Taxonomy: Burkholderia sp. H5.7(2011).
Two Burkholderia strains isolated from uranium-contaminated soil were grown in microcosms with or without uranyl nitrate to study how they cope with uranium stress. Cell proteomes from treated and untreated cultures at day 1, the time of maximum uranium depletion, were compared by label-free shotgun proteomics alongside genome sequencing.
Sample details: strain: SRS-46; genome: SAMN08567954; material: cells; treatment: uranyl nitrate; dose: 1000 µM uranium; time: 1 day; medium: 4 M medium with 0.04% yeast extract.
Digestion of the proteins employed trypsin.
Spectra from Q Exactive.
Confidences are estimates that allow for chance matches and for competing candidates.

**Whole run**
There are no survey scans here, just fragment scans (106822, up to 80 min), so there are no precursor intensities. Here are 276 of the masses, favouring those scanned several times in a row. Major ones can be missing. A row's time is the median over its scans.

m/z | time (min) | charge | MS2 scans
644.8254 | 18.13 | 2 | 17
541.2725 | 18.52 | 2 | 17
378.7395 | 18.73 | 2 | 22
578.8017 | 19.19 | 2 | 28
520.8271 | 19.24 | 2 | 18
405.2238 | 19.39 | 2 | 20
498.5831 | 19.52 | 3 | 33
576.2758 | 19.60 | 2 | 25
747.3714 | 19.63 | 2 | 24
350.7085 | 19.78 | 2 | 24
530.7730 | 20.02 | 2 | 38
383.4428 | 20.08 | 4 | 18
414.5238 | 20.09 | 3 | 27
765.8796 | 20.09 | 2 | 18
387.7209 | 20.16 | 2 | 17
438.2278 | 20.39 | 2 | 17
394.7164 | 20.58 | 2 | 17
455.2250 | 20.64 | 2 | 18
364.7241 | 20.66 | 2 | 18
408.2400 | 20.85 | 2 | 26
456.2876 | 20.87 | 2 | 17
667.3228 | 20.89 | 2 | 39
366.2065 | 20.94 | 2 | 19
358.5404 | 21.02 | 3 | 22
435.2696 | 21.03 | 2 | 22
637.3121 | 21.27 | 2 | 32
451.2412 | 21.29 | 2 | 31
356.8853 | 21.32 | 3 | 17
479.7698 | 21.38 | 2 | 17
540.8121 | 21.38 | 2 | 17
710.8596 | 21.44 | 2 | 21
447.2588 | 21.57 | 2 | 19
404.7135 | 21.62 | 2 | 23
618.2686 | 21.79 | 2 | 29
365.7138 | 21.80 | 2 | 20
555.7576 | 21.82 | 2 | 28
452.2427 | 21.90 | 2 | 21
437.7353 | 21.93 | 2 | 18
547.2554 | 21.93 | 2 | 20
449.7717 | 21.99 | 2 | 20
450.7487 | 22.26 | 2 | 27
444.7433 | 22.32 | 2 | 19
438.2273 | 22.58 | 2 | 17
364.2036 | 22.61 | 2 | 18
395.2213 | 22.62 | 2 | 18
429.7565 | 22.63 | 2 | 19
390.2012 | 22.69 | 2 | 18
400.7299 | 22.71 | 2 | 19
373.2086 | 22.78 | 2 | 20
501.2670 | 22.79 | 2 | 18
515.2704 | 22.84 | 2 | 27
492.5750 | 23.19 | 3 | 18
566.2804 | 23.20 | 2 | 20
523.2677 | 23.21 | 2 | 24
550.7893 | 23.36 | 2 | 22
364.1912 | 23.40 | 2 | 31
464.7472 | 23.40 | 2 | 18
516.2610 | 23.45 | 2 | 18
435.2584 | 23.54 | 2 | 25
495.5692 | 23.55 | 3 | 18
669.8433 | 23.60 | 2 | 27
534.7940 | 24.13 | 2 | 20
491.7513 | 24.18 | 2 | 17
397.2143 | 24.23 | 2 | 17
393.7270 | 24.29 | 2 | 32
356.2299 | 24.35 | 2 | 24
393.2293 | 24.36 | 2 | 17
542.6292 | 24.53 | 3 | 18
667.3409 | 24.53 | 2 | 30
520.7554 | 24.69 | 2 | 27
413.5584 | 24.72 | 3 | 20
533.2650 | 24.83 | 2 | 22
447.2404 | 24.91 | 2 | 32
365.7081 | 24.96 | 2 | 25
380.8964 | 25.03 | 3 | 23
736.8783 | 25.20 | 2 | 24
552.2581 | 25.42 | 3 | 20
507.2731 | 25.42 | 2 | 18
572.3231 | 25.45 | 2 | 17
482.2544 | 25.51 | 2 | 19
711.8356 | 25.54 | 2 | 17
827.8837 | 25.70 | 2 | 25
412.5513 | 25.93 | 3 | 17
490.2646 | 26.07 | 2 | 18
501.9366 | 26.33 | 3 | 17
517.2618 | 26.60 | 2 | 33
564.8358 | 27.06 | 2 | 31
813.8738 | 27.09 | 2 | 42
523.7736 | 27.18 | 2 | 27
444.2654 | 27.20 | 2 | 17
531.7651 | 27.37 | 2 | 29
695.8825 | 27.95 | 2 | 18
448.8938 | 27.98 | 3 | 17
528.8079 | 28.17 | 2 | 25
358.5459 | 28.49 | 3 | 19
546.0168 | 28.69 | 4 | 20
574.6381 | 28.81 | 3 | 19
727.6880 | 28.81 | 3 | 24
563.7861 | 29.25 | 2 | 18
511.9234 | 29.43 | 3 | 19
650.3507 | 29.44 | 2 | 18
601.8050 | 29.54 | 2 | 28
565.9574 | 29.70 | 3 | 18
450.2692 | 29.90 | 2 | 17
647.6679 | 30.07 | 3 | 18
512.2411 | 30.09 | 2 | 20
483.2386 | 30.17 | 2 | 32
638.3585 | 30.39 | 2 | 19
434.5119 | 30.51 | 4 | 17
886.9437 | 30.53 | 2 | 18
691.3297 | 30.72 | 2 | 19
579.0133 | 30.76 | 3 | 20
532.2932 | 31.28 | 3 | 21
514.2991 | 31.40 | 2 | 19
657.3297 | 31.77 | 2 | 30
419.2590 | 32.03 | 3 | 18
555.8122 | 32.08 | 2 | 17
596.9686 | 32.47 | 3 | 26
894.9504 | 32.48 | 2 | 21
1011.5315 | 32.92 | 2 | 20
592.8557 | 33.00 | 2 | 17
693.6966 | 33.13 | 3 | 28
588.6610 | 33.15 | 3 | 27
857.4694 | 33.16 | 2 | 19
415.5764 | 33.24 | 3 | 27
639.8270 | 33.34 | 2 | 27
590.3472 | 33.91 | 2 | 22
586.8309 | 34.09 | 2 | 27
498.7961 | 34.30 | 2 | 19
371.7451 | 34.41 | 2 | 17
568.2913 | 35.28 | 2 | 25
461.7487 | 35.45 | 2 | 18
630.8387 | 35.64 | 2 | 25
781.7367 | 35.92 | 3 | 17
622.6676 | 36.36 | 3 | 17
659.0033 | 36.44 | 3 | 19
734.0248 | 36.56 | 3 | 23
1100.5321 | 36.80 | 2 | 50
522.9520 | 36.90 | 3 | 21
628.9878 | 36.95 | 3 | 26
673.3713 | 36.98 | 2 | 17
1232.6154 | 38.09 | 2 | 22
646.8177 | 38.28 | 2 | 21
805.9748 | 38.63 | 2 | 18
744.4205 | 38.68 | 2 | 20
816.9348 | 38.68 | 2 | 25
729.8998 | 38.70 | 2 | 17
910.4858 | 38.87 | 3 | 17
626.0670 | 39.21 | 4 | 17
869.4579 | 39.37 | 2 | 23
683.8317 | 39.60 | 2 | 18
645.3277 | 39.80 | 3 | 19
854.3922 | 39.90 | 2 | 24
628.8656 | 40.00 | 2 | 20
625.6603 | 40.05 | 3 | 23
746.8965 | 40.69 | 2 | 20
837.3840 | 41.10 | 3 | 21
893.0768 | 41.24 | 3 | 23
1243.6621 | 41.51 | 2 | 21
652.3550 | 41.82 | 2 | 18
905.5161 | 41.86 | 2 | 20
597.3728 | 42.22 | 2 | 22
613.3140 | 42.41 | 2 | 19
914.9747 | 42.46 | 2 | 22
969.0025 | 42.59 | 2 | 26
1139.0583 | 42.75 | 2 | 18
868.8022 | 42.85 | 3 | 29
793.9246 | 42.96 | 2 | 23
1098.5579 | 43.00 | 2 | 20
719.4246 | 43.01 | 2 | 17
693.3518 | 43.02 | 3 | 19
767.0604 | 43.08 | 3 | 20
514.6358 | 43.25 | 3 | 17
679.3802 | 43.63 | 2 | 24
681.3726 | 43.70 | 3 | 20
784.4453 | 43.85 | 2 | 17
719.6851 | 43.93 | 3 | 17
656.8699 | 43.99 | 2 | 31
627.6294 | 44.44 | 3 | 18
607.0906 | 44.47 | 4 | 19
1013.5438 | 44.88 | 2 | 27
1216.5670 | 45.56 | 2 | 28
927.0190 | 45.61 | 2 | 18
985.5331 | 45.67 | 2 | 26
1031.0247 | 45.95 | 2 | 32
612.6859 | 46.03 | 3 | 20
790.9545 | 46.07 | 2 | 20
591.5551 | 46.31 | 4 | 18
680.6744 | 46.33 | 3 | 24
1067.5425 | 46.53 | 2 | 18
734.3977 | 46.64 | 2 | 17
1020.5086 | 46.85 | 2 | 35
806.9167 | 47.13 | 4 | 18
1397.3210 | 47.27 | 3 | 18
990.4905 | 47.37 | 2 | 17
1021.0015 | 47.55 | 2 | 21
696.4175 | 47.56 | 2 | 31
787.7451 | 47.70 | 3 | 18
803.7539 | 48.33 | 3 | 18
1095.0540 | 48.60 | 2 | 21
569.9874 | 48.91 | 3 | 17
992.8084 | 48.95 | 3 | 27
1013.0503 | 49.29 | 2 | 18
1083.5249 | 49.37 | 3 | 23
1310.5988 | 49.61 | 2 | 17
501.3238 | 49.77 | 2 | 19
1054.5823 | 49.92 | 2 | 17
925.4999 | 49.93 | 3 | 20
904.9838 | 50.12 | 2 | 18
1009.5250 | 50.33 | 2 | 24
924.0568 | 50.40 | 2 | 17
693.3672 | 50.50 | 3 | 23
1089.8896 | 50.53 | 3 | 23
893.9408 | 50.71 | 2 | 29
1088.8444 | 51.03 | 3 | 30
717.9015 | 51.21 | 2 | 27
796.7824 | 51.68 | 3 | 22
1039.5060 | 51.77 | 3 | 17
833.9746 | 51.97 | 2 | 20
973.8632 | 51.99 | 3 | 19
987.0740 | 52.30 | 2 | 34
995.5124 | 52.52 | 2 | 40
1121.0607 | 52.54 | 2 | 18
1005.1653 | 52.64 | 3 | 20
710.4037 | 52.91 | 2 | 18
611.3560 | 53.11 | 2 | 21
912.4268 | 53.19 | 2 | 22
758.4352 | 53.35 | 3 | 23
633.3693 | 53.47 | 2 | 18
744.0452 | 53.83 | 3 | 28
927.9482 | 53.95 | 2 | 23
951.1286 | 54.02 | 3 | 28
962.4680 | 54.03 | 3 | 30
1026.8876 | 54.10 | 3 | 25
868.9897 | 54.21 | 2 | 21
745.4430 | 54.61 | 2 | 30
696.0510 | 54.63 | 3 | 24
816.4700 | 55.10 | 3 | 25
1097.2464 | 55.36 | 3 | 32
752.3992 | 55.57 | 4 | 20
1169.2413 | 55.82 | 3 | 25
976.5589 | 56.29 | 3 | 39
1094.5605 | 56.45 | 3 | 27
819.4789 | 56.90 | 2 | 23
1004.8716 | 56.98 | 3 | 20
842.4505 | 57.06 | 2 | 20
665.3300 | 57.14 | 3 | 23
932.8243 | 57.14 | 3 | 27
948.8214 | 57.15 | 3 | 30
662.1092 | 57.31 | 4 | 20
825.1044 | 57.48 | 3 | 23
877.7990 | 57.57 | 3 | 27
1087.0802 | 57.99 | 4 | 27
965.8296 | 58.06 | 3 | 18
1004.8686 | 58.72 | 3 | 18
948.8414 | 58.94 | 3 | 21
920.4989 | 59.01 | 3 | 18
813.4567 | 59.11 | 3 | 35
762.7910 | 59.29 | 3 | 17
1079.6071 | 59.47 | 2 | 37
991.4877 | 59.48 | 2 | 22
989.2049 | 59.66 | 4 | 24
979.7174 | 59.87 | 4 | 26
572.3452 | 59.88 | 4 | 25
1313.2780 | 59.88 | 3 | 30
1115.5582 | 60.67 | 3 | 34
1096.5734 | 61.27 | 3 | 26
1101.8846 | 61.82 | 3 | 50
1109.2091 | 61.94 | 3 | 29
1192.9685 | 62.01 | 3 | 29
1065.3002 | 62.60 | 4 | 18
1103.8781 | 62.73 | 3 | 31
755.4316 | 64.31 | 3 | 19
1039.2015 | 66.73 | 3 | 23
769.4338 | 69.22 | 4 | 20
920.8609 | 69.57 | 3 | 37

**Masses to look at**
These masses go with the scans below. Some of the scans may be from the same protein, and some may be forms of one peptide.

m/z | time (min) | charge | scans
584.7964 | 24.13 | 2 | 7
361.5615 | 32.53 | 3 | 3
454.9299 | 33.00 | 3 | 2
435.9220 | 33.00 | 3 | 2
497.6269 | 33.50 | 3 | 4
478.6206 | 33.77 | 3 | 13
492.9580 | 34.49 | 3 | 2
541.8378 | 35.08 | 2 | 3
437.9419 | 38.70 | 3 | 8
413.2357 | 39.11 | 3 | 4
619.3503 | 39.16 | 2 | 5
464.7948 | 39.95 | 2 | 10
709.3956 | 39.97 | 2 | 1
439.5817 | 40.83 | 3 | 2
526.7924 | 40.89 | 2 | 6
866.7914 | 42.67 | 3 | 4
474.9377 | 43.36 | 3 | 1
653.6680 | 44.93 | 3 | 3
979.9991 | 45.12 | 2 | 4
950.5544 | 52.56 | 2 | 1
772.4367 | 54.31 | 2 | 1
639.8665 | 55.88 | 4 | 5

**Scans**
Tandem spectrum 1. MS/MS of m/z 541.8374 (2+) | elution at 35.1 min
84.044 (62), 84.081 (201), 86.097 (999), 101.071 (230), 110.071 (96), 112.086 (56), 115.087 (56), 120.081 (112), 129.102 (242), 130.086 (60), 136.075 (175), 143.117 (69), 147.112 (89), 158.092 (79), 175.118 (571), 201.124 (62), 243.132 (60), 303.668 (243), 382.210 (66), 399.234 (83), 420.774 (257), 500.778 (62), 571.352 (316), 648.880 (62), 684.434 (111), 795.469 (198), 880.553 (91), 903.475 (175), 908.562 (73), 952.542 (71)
Proposed sequence: IERLPVSIR - 98%
Source protein: Aconitate hydratase (acnA, A0A117XV76, Burkholderia ubonensis)
Annotation: {"imm. L/I": 86.10, "y1+": 175.12, "y5+": 571.35, "y7++": 420.77, "b7+": 795.47, "y6+": 684.43, "a8+": 880.55, "b3+": 399.23, "y1-NH3+": 158.09, "b8+": 908.56, "y8-NH3+": 952.54, "b3-NH3+": 382.21, "int(SI)": 201.12, "imm. E-H2O": 84.04, "b2+": 243.13, "imm. R-NH3": 112.09}

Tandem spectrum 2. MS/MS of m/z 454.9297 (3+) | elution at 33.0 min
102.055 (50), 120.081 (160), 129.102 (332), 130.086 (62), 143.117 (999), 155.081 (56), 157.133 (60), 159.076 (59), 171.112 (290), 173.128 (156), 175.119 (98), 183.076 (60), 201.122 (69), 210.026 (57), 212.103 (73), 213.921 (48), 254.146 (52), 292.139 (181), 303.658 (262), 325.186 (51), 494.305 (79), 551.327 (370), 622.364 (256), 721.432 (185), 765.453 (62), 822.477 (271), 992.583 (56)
Proposed sequence: AVEAGLTVAPH(+57.02)IK - 70%
Source protein: a variant or close relative of Aconitate hydratase (acnA, A0A117XV76, Burkholderia ubonensis), if the peptide is right
Annotation: {"a2+": 143.12, "y4+": 551.33, "y1-H2O+": 129.10, "b2+": 171.11, "y7+": 822.48, "y5+": 622.36, "y6+": 721.43, "int(PH(+57.02))": 292.14, "int(TV-CO)": 173.13, "int(TV)": 201.12, "y1-NH3+": 130.09, "y9+": 992.58, "imm. E": 102.06}

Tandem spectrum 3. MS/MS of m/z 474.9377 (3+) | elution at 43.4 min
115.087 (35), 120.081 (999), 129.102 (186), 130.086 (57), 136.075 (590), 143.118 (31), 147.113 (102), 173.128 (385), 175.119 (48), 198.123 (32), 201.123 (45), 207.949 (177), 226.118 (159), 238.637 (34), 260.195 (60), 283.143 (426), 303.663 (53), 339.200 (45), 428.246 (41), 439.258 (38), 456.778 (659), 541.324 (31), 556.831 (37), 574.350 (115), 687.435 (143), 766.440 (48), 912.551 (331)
Proposed sequence: FYSLPQLGKELK - 99%
Source protein: Aconitate hydratase (acnA, A0A117XV76, Burkholderia ubonensis)
Annotation: {"imm. F": 120.08, "y8++": 456.78, "imm. Y": 136.08, "a2+": 283.14, "int(SL-CO)": 173.13, "y8+": 912.55, "y1-H2O+": 129.10, "int(PQ)": 226.12, "y6+": 687.44, "y5+": 574.35, "y1+": 147.11, "y2+": 260.20, "y1-NH3+": 130.09, "int(LPQ)": 339.20, "int(SL)": 201.12, "int(LGKE)": 428.25, "y10++": 556.83, "int(PQ-CO)": 198.12}

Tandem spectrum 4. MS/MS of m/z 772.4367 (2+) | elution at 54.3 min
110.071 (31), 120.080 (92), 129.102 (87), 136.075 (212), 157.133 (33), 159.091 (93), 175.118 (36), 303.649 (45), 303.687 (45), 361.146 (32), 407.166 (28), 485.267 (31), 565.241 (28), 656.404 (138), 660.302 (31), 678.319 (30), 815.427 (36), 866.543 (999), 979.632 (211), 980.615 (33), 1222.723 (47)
Proposed sequence: SAYGWLPIPIASIR - 90%
Source protein: Deacylase (C5615_21620, A0A2S8IM00, Burkholderia cepacia)
Annotation: {"y8+": 866.54, "imm. Y": 136.08, "y9+": 979.63, "y6+": 656.40, "imm. W": 159.09, "y11+": 1222.72, "y1+": 175.12, "b4-H2O+": 361.15, "b6-H2O+": 660.30, "b6+": 678.32, "b5+": 565.24}

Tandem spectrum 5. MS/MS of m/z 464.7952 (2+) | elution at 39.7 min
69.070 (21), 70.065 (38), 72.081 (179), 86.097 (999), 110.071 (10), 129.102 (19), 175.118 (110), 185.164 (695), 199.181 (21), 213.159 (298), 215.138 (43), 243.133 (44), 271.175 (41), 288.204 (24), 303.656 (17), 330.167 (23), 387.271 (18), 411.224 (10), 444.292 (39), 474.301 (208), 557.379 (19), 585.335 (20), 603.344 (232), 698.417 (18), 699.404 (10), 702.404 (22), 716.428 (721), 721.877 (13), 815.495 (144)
Proposed sequence: IVLESVLR - 99%
Source protein: Aconitate hydratase (acnA, A0A117XV76, Burkholderia ubonensis)
Annotation: {"imm. L/I": 86.10, "y6+": 716.43, "a2+": 185.16, "b2+": 213.16, "y5+": 603.34, "y4+": 474.30, "imm. V": 72.08, "y7+": 815.50, "y1+": 175.12, "int(LE)": 243.13, "int(LE-CO)": 215.14, "y2-NH3+": 271.18, "y2+": 288.20, "int(LES)": 330.17, "y5-H2O+": 585.34, "y6-H2O+": 698.42, "y3+": 387.27, "y6-NH3+": 699.40}

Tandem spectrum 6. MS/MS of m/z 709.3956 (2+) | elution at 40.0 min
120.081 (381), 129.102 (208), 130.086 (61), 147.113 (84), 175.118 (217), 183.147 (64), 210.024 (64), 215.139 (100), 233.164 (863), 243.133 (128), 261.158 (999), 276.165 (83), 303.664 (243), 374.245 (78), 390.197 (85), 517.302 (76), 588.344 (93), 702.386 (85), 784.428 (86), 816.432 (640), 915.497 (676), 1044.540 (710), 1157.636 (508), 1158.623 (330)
Proposed sequence: IFIEVNNAQLTR - 99%
Source protein: Efflux RND transporter permease subunit (E3D37_13905, A0AAX2RPM9, Burkholderia cepacia)
Annotation: {"b2+": 261.16, "a2+": 233.16, "y9+": 1044.54, "y8+": 915.50, "y7+": 816.43, "imm. F": 120.08, "y1+": 175.12, "int(IE)": 243.13, "int(LT)": 215.14, "y5+": 588.34, "y6+": 702.39, "int(FIE)": 390.20, "y2+": 276.17, "b3+": 374.25, "y4+": 517.30}

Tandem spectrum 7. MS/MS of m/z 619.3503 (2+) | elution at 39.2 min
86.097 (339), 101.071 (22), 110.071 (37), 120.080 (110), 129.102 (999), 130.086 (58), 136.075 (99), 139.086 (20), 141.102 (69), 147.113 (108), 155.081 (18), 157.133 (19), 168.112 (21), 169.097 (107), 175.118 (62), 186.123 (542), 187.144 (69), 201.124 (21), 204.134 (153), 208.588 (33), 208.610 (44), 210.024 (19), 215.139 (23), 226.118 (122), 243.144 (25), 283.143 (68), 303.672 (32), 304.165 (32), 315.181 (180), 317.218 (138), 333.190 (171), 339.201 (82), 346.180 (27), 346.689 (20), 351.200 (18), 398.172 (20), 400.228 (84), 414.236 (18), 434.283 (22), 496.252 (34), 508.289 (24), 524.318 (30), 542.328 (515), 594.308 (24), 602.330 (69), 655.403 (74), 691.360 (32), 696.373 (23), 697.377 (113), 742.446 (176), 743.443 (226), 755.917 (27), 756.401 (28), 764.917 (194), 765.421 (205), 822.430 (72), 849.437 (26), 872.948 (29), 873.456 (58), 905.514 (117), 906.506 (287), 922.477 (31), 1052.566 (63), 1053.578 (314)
Proposed sequence: GKFYSLPQLGK - 99%
Source protein: Aconitate hydratase (acnA, A0A117XV76, Burkholderia ubonensis)
Annotation: {"y1-H2O+": 129.10, "b2+": 186.12, "y5+": 542.33, "imm. L/I": 86.10, "b3-H2O+": 315.18, "y7+": 742.45, "b3+": 333.19, "y2+": 204.13, "y3+": 317.22, "int(PQ)": 226.12, "y8+": 905.51, "imm. F": 120.08, "y1+": 147.11, "b2-NH3+": 169.10, "imm. Y": 136.08, "int(LPQ)": 339.20, "y6+": 655.40, "b5-H2O++": 283.14, "y9+": 1052.57, "y1-NH3+": 130.09, "b4+": 496.25, "b6+": 696.37, "imm. Q": 101.07, "b2-H2O+": 168.11, "int(SL)": 201.12, "int(FYS)": 398.17}

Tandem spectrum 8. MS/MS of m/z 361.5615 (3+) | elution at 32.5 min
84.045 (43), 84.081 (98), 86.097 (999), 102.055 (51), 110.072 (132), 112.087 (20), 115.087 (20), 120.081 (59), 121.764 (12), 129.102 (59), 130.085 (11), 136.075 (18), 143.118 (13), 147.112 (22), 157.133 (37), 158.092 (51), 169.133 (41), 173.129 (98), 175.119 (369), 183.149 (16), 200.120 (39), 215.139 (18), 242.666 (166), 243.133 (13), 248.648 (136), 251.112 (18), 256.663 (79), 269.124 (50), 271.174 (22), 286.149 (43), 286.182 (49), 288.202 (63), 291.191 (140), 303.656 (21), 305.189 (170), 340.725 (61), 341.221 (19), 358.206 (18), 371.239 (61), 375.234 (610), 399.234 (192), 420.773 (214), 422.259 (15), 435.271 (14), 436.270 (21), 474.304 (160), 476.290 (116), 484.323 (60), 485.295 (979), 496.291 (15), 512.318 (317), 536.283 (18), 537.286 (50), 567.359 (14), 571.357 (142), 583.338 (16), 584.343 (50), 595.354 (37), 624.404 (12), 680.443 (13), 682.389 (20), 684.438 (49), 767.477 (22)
Same neutral mass as scan 1, in a different charge state, but 3 min earlier. The peaks in common include scan 1's b2+, b3+, y1+, y5+, y6+ and y7++.
Proposed sequence: IERLPVSIR - 99%
Source protein: Aconitate hydratase (acnA, A0A117XV76, Burkholderia ubonensis)
Annotation: {"imm. L/I": 86.10, "y8++": 485.30, "y3+": 375.23, "y1+": 175.12, "b4+": 512.32, "y7++": 420.77, "b3+": 399.23, "b5++": 305.19, "y4+": 474.30, "y5+": 571.36, "y8-H2O++": 476.29, "b4++": 256.66, "y2+": 288.20, "a3+": 371.24, "a4+": 484.32, "y1-NH3+": 158.09, "imm. E": 102.06, "y5++": 286.18, "y6+": 684.44, "imm. E-H2O": 84.05, "int(ER)": 286.15, "b3++": 200.12, "y2-NH3+": 271.17, "imm. R-NH3": 112.09, "y3-NH3+": 358.21, "a2+": 215.14, "int(ERLP)": 496.29, "b2+": 243.13}

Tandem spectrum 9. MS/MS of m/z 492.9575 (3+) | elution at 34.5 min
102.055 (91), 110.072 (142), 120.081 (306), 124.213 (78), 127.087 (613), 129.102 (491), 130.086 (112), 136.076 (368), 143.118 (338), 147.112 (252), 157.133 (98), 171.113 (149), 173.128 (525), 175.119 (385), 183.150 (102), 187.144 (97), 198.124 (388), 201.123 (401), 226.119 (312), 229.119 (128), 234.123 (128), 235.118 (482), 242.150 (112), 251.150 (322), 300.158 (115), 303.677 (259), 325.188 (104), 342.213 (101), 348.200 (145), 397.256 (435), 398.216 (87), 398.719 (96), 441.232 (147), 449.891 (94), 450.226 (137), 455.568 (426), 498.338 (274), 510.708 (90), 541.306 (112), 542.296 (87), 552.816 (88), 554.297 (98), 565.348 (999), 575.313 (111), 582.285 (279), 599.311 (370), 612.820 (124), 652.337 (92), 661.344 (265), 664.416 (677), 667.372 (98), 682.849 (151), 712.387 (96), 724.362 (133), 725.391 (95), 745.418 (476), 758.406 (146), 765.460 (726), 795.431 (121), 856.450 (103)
Proposed sequence: (+43.01)-KAVEAGLTVAPHIK - 60% / K(+43.01)AVEAGLTVAPHIK - 20%
The doubt is over which residue is modified.
Source protein: a variant or close relative of Aconitate hydratase (acnA, A0A117XV76, Burkholderia ubonensis), if the peptide is right
Annotation, taking the likeliest candidate: {"y5+": 565.35, "y7+": 765.46, "y6+": 664.42, "y1-H2O+": 129.10, "y3+": 397.26, "b6+": 599.31, "b2-NH3+": 226.12, "b6-NH3+": 582.29, "y1+": 147.11, "int(PHI)": 348.20, "imm. H": 110.07, "b8-H2O+": 795.43, "b6++": 300.16, "y1-NH3+": 130.09, "int(AGL)": 242.15, "b3-NH3+": 325.19, "b3+": 342.21, "b7+": 712.39, "b8-NH3++": 398.72, "imm. E": 102.06, "b5+": 542.30, "b8-H2O++": 398.22}

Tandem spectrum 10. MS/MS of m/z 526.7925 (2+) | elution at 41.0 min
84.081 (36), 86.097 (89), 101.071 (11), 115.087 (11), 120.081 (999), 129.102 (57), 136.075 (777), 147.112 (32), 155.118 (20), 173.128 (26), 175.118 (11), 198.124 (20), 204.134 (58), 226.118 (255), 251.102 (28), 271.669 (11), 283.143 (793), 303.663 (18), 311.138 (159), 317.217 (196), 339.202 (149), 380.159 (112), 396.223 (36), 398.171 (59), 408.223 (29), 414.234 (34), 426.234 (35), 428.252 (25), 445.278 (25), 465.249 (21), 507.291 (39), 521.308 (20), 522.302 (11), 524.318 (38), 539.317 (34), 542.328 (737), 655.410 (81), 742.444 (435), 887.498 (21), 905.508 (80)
Compared with scan 7, this peptide measures about 185.12 Da lighter. Recurring here: that scan's y1+, y2+, y3+, y5+, y6+, y7+ and y8+. Moved by the same mass: that scan's b4+ to 311.14 (b2+ here).
Proposed sequence: FYSLPQLGK - 99%
Source protein: Aconitate hydratase (acnA, A0A117XV76, Burkholderia ubonensis)
Annotation: {"imm. F": 120.08, "a2+": 283.14, "imm. Y": 136.08, "y5+": 542.33, "y7+": 742.44, "int(PQ)": 226.12, "y3+": 317.22, "b2+": 311.14, "int(LPQ)": 339.20, "b3-H2O+": 380.16, "imm. L/I": 86.10, "y6+": 655.41, "y8+": 905.51, "b3+": 398.17, "y2+": 204.13, "y1-H2O+": 129.10, "imm. K-NH3": 84.08, "int(PQLG)": 396.22, "int(SLPQ)": 426.23, "y1+": 147.11, "int(YS)": 251.10, "y4-NH3+": 428.25, "y4+": 445.28, "y8-H2O+": 887.50, "int(PQ-CO)": 198.12, "imm. Q": 101.07, "y5++": 271.67}

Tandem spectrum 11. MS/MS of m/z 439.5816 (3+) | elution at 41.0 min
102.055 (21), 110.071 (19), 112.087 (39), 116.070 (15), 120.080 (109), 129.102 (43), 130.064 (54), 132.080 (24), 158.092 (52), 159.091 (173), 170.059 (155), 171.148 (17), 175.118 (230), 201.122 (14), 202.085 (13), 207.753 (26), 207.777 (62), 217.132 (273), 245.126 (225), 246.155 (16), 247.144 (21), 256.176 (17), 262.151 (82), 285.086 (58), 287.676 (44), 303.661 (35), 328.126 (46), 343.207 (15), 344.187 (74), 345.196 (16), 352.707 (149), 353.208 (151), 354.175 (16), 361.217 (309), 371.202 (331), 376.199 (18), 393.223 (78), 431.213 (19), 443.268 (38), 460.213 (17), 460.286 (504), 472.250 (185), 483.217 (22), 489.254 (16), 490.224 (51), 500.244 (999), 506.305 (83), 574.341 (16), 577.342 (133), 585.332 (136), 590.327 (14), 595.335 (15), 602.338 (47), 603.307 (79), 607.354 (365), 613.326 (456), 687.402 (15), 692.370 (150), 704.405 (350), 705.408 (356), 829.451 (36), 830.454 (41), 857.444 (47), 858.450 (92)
Proposed sequence: RVDEIPFVVSR - 99%
Source protein: Aconitate hydratase (acnA, A0A117XV76, Burkholderia ubonensis)
Annotation: {"b4+": 500.24, "y4+": 460.29, "b5+": 613.33, "y5+": 607.35, "y6+": 704.41, "b3+": 371.20, "y3+": 361.22, "y1+": 175.12, "y2-NH3+": 245.13, "a4+": 472.25, "b6-H2O+": 692.37, "y6++": 352.71, "a5+": 585.33, "b2-NH3++": 120.08, "y2+": 262.15, "y3-NH3+": 344.19, "y1-NH3+": 158.09, "b7+": 857.44, "imm. R-NH3": 112.09, "a7+": 829.45, "b4-NH3+": 483.22, "imm. E": 102.06, "int(FV)": 247.14, "b2+": 256.18, "b3-NH3+": 354.18, "a3+": 343.21, "y5-NH3+": 590.33}

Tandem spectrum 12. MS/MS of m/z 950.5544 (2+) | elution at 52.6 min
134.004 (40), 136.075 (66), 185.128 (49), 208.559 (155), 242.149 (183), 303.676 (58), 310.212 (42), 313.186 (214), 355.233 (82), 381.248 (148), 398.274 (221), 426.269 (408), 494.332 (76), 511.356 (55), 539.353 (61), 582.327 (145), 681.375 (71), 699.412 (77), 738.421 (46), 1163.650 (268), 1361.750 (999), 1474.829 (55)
Proposed sequence: LAGLALPTPNGPVPLGSLGR - 90%
Source protein: Efflux RND transporter permease subunit (E3D37_13905, A0AAX2RPM9, Burkholderia cepacia)
Annotation: {"y14+": 1361.75, "b5+": 426.27, "y12+": 1163.65, "a5+": 398.27, "int(AGLA)": 313.19, "b3+": 242.15, "y12++": 582.33, "b4+": 355.23, "y7+": 699.41, "y14++": 681.38, "b6+": 539.35, "y15+": 1474.83, "a6+": 511.36, "b2+": 185.13, "int(VPL)": 310.21}

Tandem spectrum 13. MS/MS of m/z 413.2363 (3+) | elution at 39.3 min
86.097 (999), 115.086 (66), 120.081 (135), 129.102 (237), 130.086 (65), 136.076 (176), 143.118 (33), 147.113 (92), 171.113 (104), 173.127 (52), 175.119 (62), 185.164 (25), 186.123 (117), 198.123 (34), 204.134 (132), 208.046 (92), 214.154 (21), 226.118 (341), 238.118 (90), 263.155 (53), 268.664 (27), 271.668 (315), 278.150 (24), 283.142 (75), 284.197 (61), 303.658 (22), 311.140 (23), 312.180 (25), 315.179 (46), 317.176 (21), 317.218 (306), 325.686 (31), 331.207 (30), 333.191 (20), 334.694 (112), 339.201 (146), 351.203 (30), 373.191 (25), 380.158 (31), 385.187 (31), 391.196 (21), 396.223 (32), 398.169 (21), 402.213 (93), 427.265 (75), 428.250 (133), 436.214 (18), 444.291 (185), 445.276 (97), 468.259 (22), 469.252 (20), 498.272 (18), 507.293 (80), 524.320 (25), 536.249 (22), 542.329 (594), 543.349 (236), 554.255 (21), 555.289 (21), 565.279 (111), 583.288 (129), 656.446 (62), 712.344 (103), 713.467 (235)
Same neutral mass as scan 7, in a different charge state and at about the same time. The peaks in common include that scan's b2+, b3+, y1+, y2+, y3+ and y5+.
Proposed sequence: GKFYSLPQLGK - 99%
Source protein: Aconitate hydratase (acnA, A0A117XV76, Burkholderia ubonensis)
Annotation: {"imm. L/I": 86.10, "y5+": 542.33, "int(PQ)": 226.12, "y5++": 271.67, "y3+": 317.22, "y1-H2O+": 129.10, "imm. Y": 136.08, "int(LPQ)": 339.20, "imm. F": 120.08, "y4-NH3+": 428.25, "y2+": 204.13, "b5+": 583.29, "b2+": 186.12, "b5-H2O+": 565.28, "int(LG)": 171.11, "y4+": 445.28, "y1+": 147.11, "b5-H2O++": 283.14, "y4-H2O+": 427.27, "y1-NH3+": 130.09, "y5-NH3++": 263.16, "b3-H2O+": 315.18, "int(PQ-CO)": 198.12, "int(LG-CO)": 143.12, "int(PQLG)": 396.22, "int(FYS-H2O)": 380.16, "int(FY)": 311.14, "a5+": 555.29, "int(FYS)": 398.17, "b3+": 333.19}

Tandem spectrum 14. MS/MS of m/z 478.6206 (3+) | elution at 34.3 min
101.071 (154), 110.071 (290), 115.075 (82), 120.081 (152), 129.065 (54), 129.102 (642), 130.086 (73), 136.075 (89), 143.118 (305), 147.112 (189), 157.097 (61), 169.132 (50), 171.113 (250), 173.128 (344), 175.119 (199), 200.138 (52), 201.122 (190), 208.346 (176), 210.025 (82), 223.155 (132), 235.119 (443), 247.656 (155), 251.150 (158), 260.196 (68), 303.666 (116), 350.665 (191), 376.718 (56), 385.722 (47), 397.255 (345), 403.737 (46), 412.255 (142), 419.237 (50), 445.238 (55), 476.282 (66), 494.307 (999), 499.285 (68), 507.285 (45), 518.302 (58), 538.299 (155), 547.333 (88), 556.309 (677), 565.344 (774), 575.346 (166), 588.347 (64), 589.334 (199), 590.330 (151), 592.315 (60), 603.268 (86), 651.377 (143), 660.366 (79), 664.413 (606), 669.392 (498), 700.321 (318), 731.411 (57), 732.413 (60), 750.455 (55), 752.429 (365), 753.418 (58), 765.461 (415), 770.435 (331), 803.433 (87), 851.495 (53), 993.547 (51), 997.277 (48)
Proposed sequence: KAVEAGLTVAPHIK - 99%
Source protein: a variant or close relative of Aconitate hydratase (acnA, A0A117XV76, Burkholderia ubonensis)
Annotation: {"y4+": 494.31, "y5+": 565.34, "b6+": 556.31, "y1-H2O+": 129.10, "y6+": 664.41, "b7+": 669.39, "int(PH)": 235.12, "y7+": 765.46, "b8-H2O+": 752.43, "y3+": 397.26, "int(TV-CO)": 173.13, "b8+": 770.44, "int(AV-CO)": 143.12, "imm. H": 110.07, "int(AV)": 171.11, "int(TV)": 201.12, "y1+": 147.11, "int(HI)": 251.15, "b6-H2O+": 538.30, "y4++": 247.66, "int(AG-CO)": 101.07, "b7-H2O+": 651.38, "int(HI-CO)": 223.16, "y1-NH3+": 130.09, "b5+": 499.29, "y2+": 260.20, "b8-NH3+": 753.42, "b8-H2O++": 376.72, "int(AG)": 129.07, "b9-H2O+": 851.50, "b2+": 200.14, "int(APHI)": 419.24, "b8++": 385.72}

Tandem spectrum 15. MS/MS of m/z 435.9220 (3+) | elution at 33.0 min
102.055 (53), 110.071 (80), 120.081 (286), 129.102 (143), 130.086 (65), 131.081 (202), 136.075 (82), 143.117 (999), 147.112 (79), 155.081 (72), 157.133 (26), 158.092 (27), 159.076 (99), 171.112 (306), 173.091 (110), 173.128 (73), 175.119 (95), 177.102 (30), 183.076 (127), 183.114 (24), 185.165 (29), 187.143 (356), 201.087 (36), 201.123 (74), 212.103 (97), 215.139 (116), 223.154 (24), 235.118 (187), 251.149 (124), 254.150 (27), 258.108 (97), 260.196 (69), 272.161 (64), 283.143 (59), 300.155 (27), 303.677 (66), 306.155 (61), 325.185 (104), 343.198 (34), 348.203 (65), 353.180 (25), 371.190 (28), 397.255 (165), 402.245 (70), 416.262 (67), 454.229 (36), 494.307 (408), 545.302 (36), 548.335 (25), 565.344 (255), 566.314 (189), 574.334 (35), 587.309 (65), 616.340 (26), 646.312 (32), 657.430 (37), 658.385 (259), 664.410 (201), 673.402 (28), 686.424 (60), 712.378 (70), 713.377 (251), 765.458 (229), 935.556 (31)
Relative to scan 14, this peptide measures about 128.10 Da lighter. Recurring here: that scan's y1+, y2+, y3+, y4+, y5+, y6+ and y7+. Shifted by that mass: that scan's b5+ to 371.19 (b4+ here).
Proposed sequence: AVEAGLTVAPHIK - 99%
Source protein: a variant or close relative of Aconitate hydratase (acnA, A0A117XV76, Burkholderia ubonensis)
Annotation: {"a2+": 143.12, "y4+": 494.31, "int(LT-CO)": 187.14, "b2+": 171.11, "y5+": 565.34, "y7+": 765.46, "y6+": 664.41, "int(PH)": 235.12, "y3+": 397.26, "y1-H2O+": 129.10, "int(EA-H2O)": 183.08, "int(HI)": 251.15, "int(LT)": 215.14, "int(EA-CO)": 173.09, "int(EAG)": 258.11, "imm. H": 110.07, "y1+": 147.11, "int(TV)": 201.12, "int(TV-CO)": 173.13, "y2+": 260.20, "y1-NH3+": 130.09, "int(PHI)": 348.20, "a3+": 272.16, "int(APH)": 306.16, "imm. E": 102.06, "int(EA)": 201.09, "a4+": 343.20, "y9+": 935.56, "b4+": 371.19, "b3+": 300.16, "b4-H2O+": 353.18, "int(TV-H2O)": 183.11, "int(HI-CO)": 223.15}

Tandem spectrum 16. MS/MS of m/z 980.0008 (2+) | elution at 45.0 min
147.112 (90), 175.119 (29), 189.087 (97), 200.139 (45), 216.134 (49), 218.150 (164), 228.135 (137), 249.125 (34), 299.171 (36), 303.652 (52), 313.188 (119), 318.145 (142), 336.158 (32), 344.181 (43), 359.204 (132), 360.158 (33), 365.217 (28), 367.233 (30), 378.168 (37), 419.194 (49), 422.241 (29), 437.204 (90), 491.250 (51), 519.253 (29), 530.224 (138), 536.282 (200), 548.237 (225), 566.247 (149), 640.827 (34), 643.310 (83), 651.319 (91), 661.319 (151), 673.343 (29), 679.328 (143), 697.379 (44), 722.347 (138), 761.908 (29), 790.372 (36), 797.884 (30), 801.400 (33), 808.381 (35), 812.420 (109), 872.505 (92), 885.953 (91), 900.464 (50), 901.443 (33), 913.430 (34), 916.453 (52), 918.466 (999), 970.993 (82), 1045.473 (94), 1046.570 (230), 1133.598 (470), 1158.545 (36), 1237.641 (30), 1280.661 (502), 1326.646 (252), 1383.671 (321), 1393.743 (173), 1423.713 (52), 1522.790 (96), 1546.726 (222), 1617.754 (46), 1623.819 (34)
Proposed sequence: STFTDLFSKPVAENGFAK - 90%
Source protein: a variant or close relative of Aconitate hydratase (acnA, A0A117XV76, Burkholderia ubonensis)
Annotation: {"y5+": 536.28, "y2+": 218.15, "b3-H2O+": 318.15, "int(SKP)": 313.19, "y15++": 812.42, "b2+": 189.09, "y14+": 1522.79, "y16++": 885.95, "b4+": 437.20, "y1+": 147.11, "prec-H2O++": 970.99, "b13+": 1423.71, "b4-H2O+": 419.19, "y2-H2O+": 200.14, "y15+": 1623.82, "b3+": 336.16, "b15++": 797.88, "y4+": 422.24, "y5-NH3+": 519.25, "y14++": 761.91, "y3+": 365.22}

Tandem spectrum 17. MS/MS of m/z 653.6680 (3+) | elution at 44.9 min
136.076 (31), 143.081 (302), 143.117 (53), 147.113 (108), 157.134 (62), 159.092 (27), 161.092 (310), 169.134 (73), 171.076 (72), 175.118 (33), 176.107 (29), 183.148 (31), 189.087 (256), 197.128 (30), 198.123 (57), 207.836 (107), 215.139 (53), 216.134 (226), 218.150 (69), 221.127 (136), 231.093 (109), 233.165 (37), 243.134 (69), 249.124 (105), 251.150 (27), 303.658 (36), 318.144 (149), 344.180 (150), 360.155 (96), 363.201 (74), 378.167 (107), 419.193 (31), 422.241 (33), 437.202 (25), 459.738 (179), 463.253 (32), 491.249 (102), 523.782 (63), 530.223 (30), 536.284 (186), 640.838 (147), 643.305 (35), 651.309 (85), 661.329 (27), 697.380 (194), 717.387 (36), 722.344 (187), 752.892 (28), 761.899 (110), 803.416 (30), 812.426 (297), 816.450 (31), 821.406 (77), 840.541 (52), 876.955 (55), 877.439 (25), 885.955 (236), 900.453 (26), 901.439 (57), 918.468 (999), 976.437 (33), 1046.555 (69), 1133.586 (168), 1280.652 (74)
The same neutral mass as scan 16, at another charge and at about the same time. Shared peaks include that scan's b4+, y1+, y2+, y4+, y5+, y14++, y15++ and y16++.
Proposed sequence: STFTDLFSKPVAENGFAK - 90%
Source protein: a variant or close relative of Aconitate hydratase (acnA, A0A117XV76, Burkholderia ubonensis)
Annotation: {"a2+": 161.09, "y15++": 812.43, "b2+": 189.09, "y16++": 885.96, "y5+": 536.28, "b3-H2O+": 318.14, "y14++": 761.90, "y1+": 147.11, "int(FSK)": 363.20, "b2-H2O+": 171.08, "y2+": 218.15, "y16-H2O++": 876.96, "y4+": 422.24, "b4-H2O+": 419.19, "y15-H2O++": 803.42, "y14-H2O++": 752.89, "b4+": 437.20, "y16-NH3++": 877.44}

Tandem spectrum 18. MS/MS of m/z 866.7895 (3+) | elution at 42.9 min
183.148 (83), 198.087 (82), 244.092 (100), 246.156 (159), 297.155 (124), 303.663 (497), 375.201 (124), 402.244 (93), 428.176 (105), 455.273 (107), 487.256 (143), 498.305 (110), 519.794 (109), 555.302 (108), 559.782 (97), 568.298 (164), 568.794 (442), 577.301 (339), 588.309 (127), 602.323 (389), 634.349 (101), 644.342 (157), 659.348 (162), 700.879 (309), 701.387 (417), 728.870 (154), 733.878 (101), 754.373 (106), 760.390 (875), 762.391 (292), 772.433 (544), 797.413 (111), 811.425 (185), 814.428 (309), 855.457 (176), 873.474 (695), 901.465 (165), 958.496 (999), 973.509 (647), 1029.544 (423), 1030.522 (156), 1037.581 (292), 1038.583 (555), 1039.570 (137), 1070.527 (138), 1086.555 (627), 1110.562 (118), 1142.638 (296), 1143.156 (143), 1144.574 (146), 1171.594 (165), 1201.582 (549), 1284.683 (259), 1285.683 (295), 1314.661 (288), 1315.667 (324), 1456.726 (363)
Proposed sequence: no reliable match

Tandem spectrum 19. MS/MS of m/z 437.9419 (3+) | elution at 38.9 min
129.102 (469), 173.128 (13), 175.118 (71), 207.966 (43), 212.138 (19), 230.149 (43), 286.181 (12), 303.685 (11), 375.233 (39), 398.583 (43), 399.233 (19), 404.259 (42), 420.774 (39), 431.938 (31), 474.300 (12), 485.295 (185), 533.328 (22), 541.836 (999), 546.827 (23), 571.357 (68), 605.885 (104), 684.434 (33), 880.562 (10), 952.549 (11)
Against scan 8, the neutral mass is about 229.14 Da heavier. Recurring here: that scan's y1+, y3+, y4+, y5+, y5++, y6+, y7++ and y8++.
Proposed sequence: TKIERLPVSIR - 99%
Source protein: Aconitate hydratase (acnA, A0A117XV76, Burkholderia ubonensis)
Annotation: {"y9++": 541.84, "y8++": 485.30, "y10++": 605.89, "y1+": 175.12, "y5+": 571.36, "b2+": 230.15, "y10+++": 404.26, "y7++": 420.77, "y3+": 375.23, "y6+": 684.43, "prec-H2O+++": 431.94, "y9-NH3++": 533.33, "int(IER)": 399.23, "b2-H2O+": 212.14, "y5++": 286.18, "y4+": 474.30, "y8-NH3+": 952.55}

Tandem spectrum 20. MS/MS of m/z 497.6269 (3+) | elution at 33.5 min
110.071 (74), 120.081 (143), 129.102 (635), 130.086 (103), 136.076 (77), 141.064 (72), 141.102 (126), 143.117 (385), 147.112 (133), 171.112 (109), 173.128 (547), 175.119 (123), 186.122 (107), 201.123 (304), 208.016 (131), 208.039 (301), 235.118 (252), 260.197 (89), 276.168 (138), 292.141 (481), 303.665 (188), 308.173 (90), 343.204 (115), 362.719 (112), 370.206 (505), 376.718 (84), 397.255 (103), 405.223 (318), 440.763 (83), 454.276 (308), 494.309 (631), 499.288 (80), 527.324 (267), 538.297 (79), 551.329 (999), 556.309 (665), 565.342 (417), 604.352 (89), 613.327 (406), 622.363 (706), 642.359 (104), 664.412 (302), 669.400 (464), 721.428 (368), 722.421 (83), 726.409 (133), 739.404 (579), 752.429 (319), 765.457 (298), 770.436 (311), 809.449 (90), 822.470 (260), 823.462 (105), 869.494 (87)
Relative to scan 14, the neutral mass is about 57.02 Da heavier. Recurring here: that scan's b5+, b6+, b7+, b8+, y1+ and y2+. Shifted by that mass, divided by the ion's charge: that scan's y3+ to 454.28, y4+ to 551.33, y4++ to 276.17, y5+ to 622.36, y6+ to 721.43.
Proposed sequence: KAVEAGLTVAPH(+57.02)IK - 70%
Source protein: a variant or close relative of Aconitate hydratase (acnA, A0A117XV76, Burkholderia ubonensis), if the peptide is right
Annotation: {"y4+": 551.33, "y5+": 622.36, "b6+": 556.31, "y1-H2O+": 129.10, "b7+": 669.40, "y6+": 721.43, "b8-H2O+": 752.43, "int(PH(+57.02)I)": 405.22, "b8+": 770.44, "y3+": 454.28, "y7+": 822.47, "y4++": 276.17, "y1+": 147.11, "b3-H2O++": 141.10, "y1-NH3+": 130.09, "y2+": 260.20, "b9+": 869.49, "b8-H2O++": 376.72, "b5+": 499.29, "b6-H2O+": 538.30, "imm. H": 110.07}

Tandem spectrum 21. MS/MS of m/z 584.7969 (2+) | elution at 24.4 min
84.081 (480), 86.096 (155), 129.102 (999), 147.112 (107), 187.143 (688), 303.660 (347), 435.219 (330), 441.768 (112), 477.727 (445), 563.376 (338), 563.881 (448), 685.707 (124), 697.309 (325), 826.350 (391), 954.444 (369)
Proposed sequence: TLKEFDSGSGK - 99%
Source protein: Aconitate hydratase (acnA, A0A117XV76, Burkholderia ubonensis)
Annotation: {"y1-H2O+": 129.10, "a2+": 187.14, "imm. K-NH3": 84.08, "y9++": 477.73, "y8+": 826.35, "y9+": 954.44, "y5+": 435.22, "y7+": 697.31, "imm. L/I": 86.10, "y1+": 147.11}

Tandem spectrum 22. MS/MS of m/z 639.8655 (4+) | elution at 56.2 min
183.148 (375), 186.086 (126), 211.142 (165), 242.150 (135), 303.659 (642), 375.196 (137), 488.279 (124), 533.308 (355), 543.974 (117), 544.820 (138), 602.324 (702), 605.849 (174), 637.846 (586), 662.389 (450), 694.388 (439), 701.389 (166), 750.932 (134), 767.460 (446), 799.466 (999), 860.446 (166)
Proposed sequence: VVLQDFTGVPLLADIAAM(+15.99)RGVAKR - 90%
Source protein: Aconitate hydratase (acnA, A0A117XV76, Burkholderia ubonensis)
Annotation: {"y15++": 799.47, "y11++": 602.32, "y12++": 637.85, "y13-CH4SO++": 662.39, "y15-CH4SO++": 767.46, "y13++": 694.39, "int(PL-CO)": 183.15, "y15+++": 533.31, "y12-CH4SO++": 605.85, "b8+": 860.45, "int(PL)": 211.14, "y10++": 544.82, "y14++": 750.93, "y9++": 488.28}

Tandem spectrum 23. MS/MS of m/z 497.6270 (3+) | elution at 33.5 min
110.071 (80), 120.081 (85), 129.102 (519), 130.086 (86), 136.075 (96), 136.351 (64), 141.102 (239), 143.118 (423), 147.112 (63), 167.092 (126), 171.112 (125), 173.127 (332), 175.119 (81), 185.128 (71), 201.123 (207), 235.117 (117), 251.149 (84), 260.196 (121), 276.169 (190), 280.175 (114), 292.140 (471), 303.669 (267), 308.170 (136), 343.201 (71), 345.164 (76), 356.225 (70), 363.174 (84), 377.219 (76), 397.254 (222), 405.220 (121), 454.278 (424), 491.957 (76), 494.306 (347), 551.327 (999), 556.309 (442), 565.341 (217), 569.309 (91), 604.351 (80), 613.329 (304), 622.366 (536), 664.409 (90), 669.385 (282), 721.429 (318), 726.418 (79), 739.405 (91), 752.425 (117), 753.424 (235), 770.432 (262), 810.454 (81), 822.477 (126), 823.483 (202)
Relative to scan 14, the neutral mass is about 57.02 Da heavier. Shared peaks include scan 14's b6+, b7+, b8+, y1+ and y2+. Moved by the same mass, divided by the ion's charge: scan 14's y3+ to 454.28, y4+ to 551.33, y4++ to 276.17, y5+ to 622.37, y6+ to 721.43.
Proposed sequence: KAVEAGLTVAPH(+57.02)IK - 65%
Source protein: a variant or close relative of Aconitate hydratase (acnA, A0A117XV76, Burkholderia ubonensis), if the peptide is right
Annotation: {"y4+": 551.33, "y5+": 622.37, "y1-H2O+": 129.10, "int(PH(+57.02))": 292.14, "b6+": 556.31, "y3+": 454.28, "int(AV-CO)": 143.12, "int(TV-CO)": 173.13, "y6+": 721.43, "b7+": 669.39, "b8+": 770.43, "b3-H2O++": 141.10, "b8-NH3+": 753.42, "int(TV)": 201.12, "y4++": 276.17, "int(H(+57.02)I)": 308.17, "y7+": 822.48, "int(AV)": 171.11, "int(PH(+57.02)I)": 405.22, "y2+": 260.20, "b8-H2O+": 752.43, "int(H(+57.02)I-CO)": 280.18, "y1-NH3+": 130.09, "int(APH(+57.02))": 363.17, "imm. H": 110.07, "prec-NH3+++": 491.96, "y1+": 147.11}

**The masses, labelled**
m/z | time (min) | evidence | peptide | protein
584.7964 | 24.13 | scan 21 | TLKEFDSGSGK | acnA
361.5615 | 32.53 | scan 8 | IERLPVSIR | acnA
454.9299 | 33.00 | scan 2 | AVEAGLTVAPH(+57.02)IK (uncertain) | a variant or close relative of acnA, if the peptide is right
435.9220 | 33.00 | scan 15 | AVEAGLTVAPHIK | a variant or close relative of acnA
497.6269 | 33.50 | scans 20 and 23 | KAVEAGLTVAPH(+57.02)IK (uncertain) | a variant or close relative of acnA, if the peptide is right
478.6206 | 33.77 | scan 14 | KAVEAGLTVAPHIK | a variant or close relative of acnA
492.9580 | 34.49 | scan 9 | (+43.01)-KAVEAGLTVAPHIK (uncertain) | a variant or close relative of acnA, if the peptide is right
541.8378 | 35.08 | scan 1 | IERLPVSIR | acnA
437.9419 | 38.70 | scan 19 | TKIERLPVSIR | acnA
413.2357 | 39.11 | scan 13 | GKFYSLPQLGK | acnA
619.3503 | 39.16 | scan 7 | GKFYSLPQLGK | acnA
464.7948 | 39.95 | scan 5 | IVLESVLR | acnA
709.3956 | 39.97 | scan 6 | IFIEVNNAQLTR | Efflux RND transporter permease subunit (A0AAX2RPM9)
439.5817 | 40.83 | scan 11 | RVDEIPFVVSR | acnA
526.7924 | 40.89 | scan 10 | FYSLPQLGK | acnA
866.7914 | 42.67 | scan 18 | unknown | -
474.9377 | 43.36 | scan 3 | FYSLPQLGKELK | acnA
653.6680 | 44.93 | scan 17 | STFTDLFSKPVAENGFAK | a variant or close relative of acnA
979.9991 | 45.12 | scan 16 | STFTDLFSKPVAENGFAK | a variant or close relative of acnA
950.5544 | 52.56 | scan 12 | LAGLALPTPNGPVPLGSLGR | Efflux RND transporter permease subunit (A0AAX2RPM9)
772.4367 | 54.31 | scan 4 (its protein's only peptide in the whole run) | SAYGWLPIPIASIR | Deacylase (A0A2S8IM00) (rests on one peptide)
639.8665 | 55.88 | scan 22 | VVLQDFTGVPLLADIAAM(+15.99)RGVAKR | acnA

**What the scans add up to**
- Scans 1, 3, 5, 7, 8, 10, 11, 13, 14, 15, 16, 17, 19, 21 and 22: 12 peptides of Aconitate hydratase (acnA, A0A117XV76, Burkholderia ubonensis) or of its close relatives. Scans 2, 9, 20 and 23 may belong here too.
- Scans 6 and 12: 2 peptides of Efflux RND transporter permease subunit (E3D37_13905, A0AAX2RPM9, Burkholderia cepacia). These scans cover residues 194-205 and 792-811 of its 1059 residues.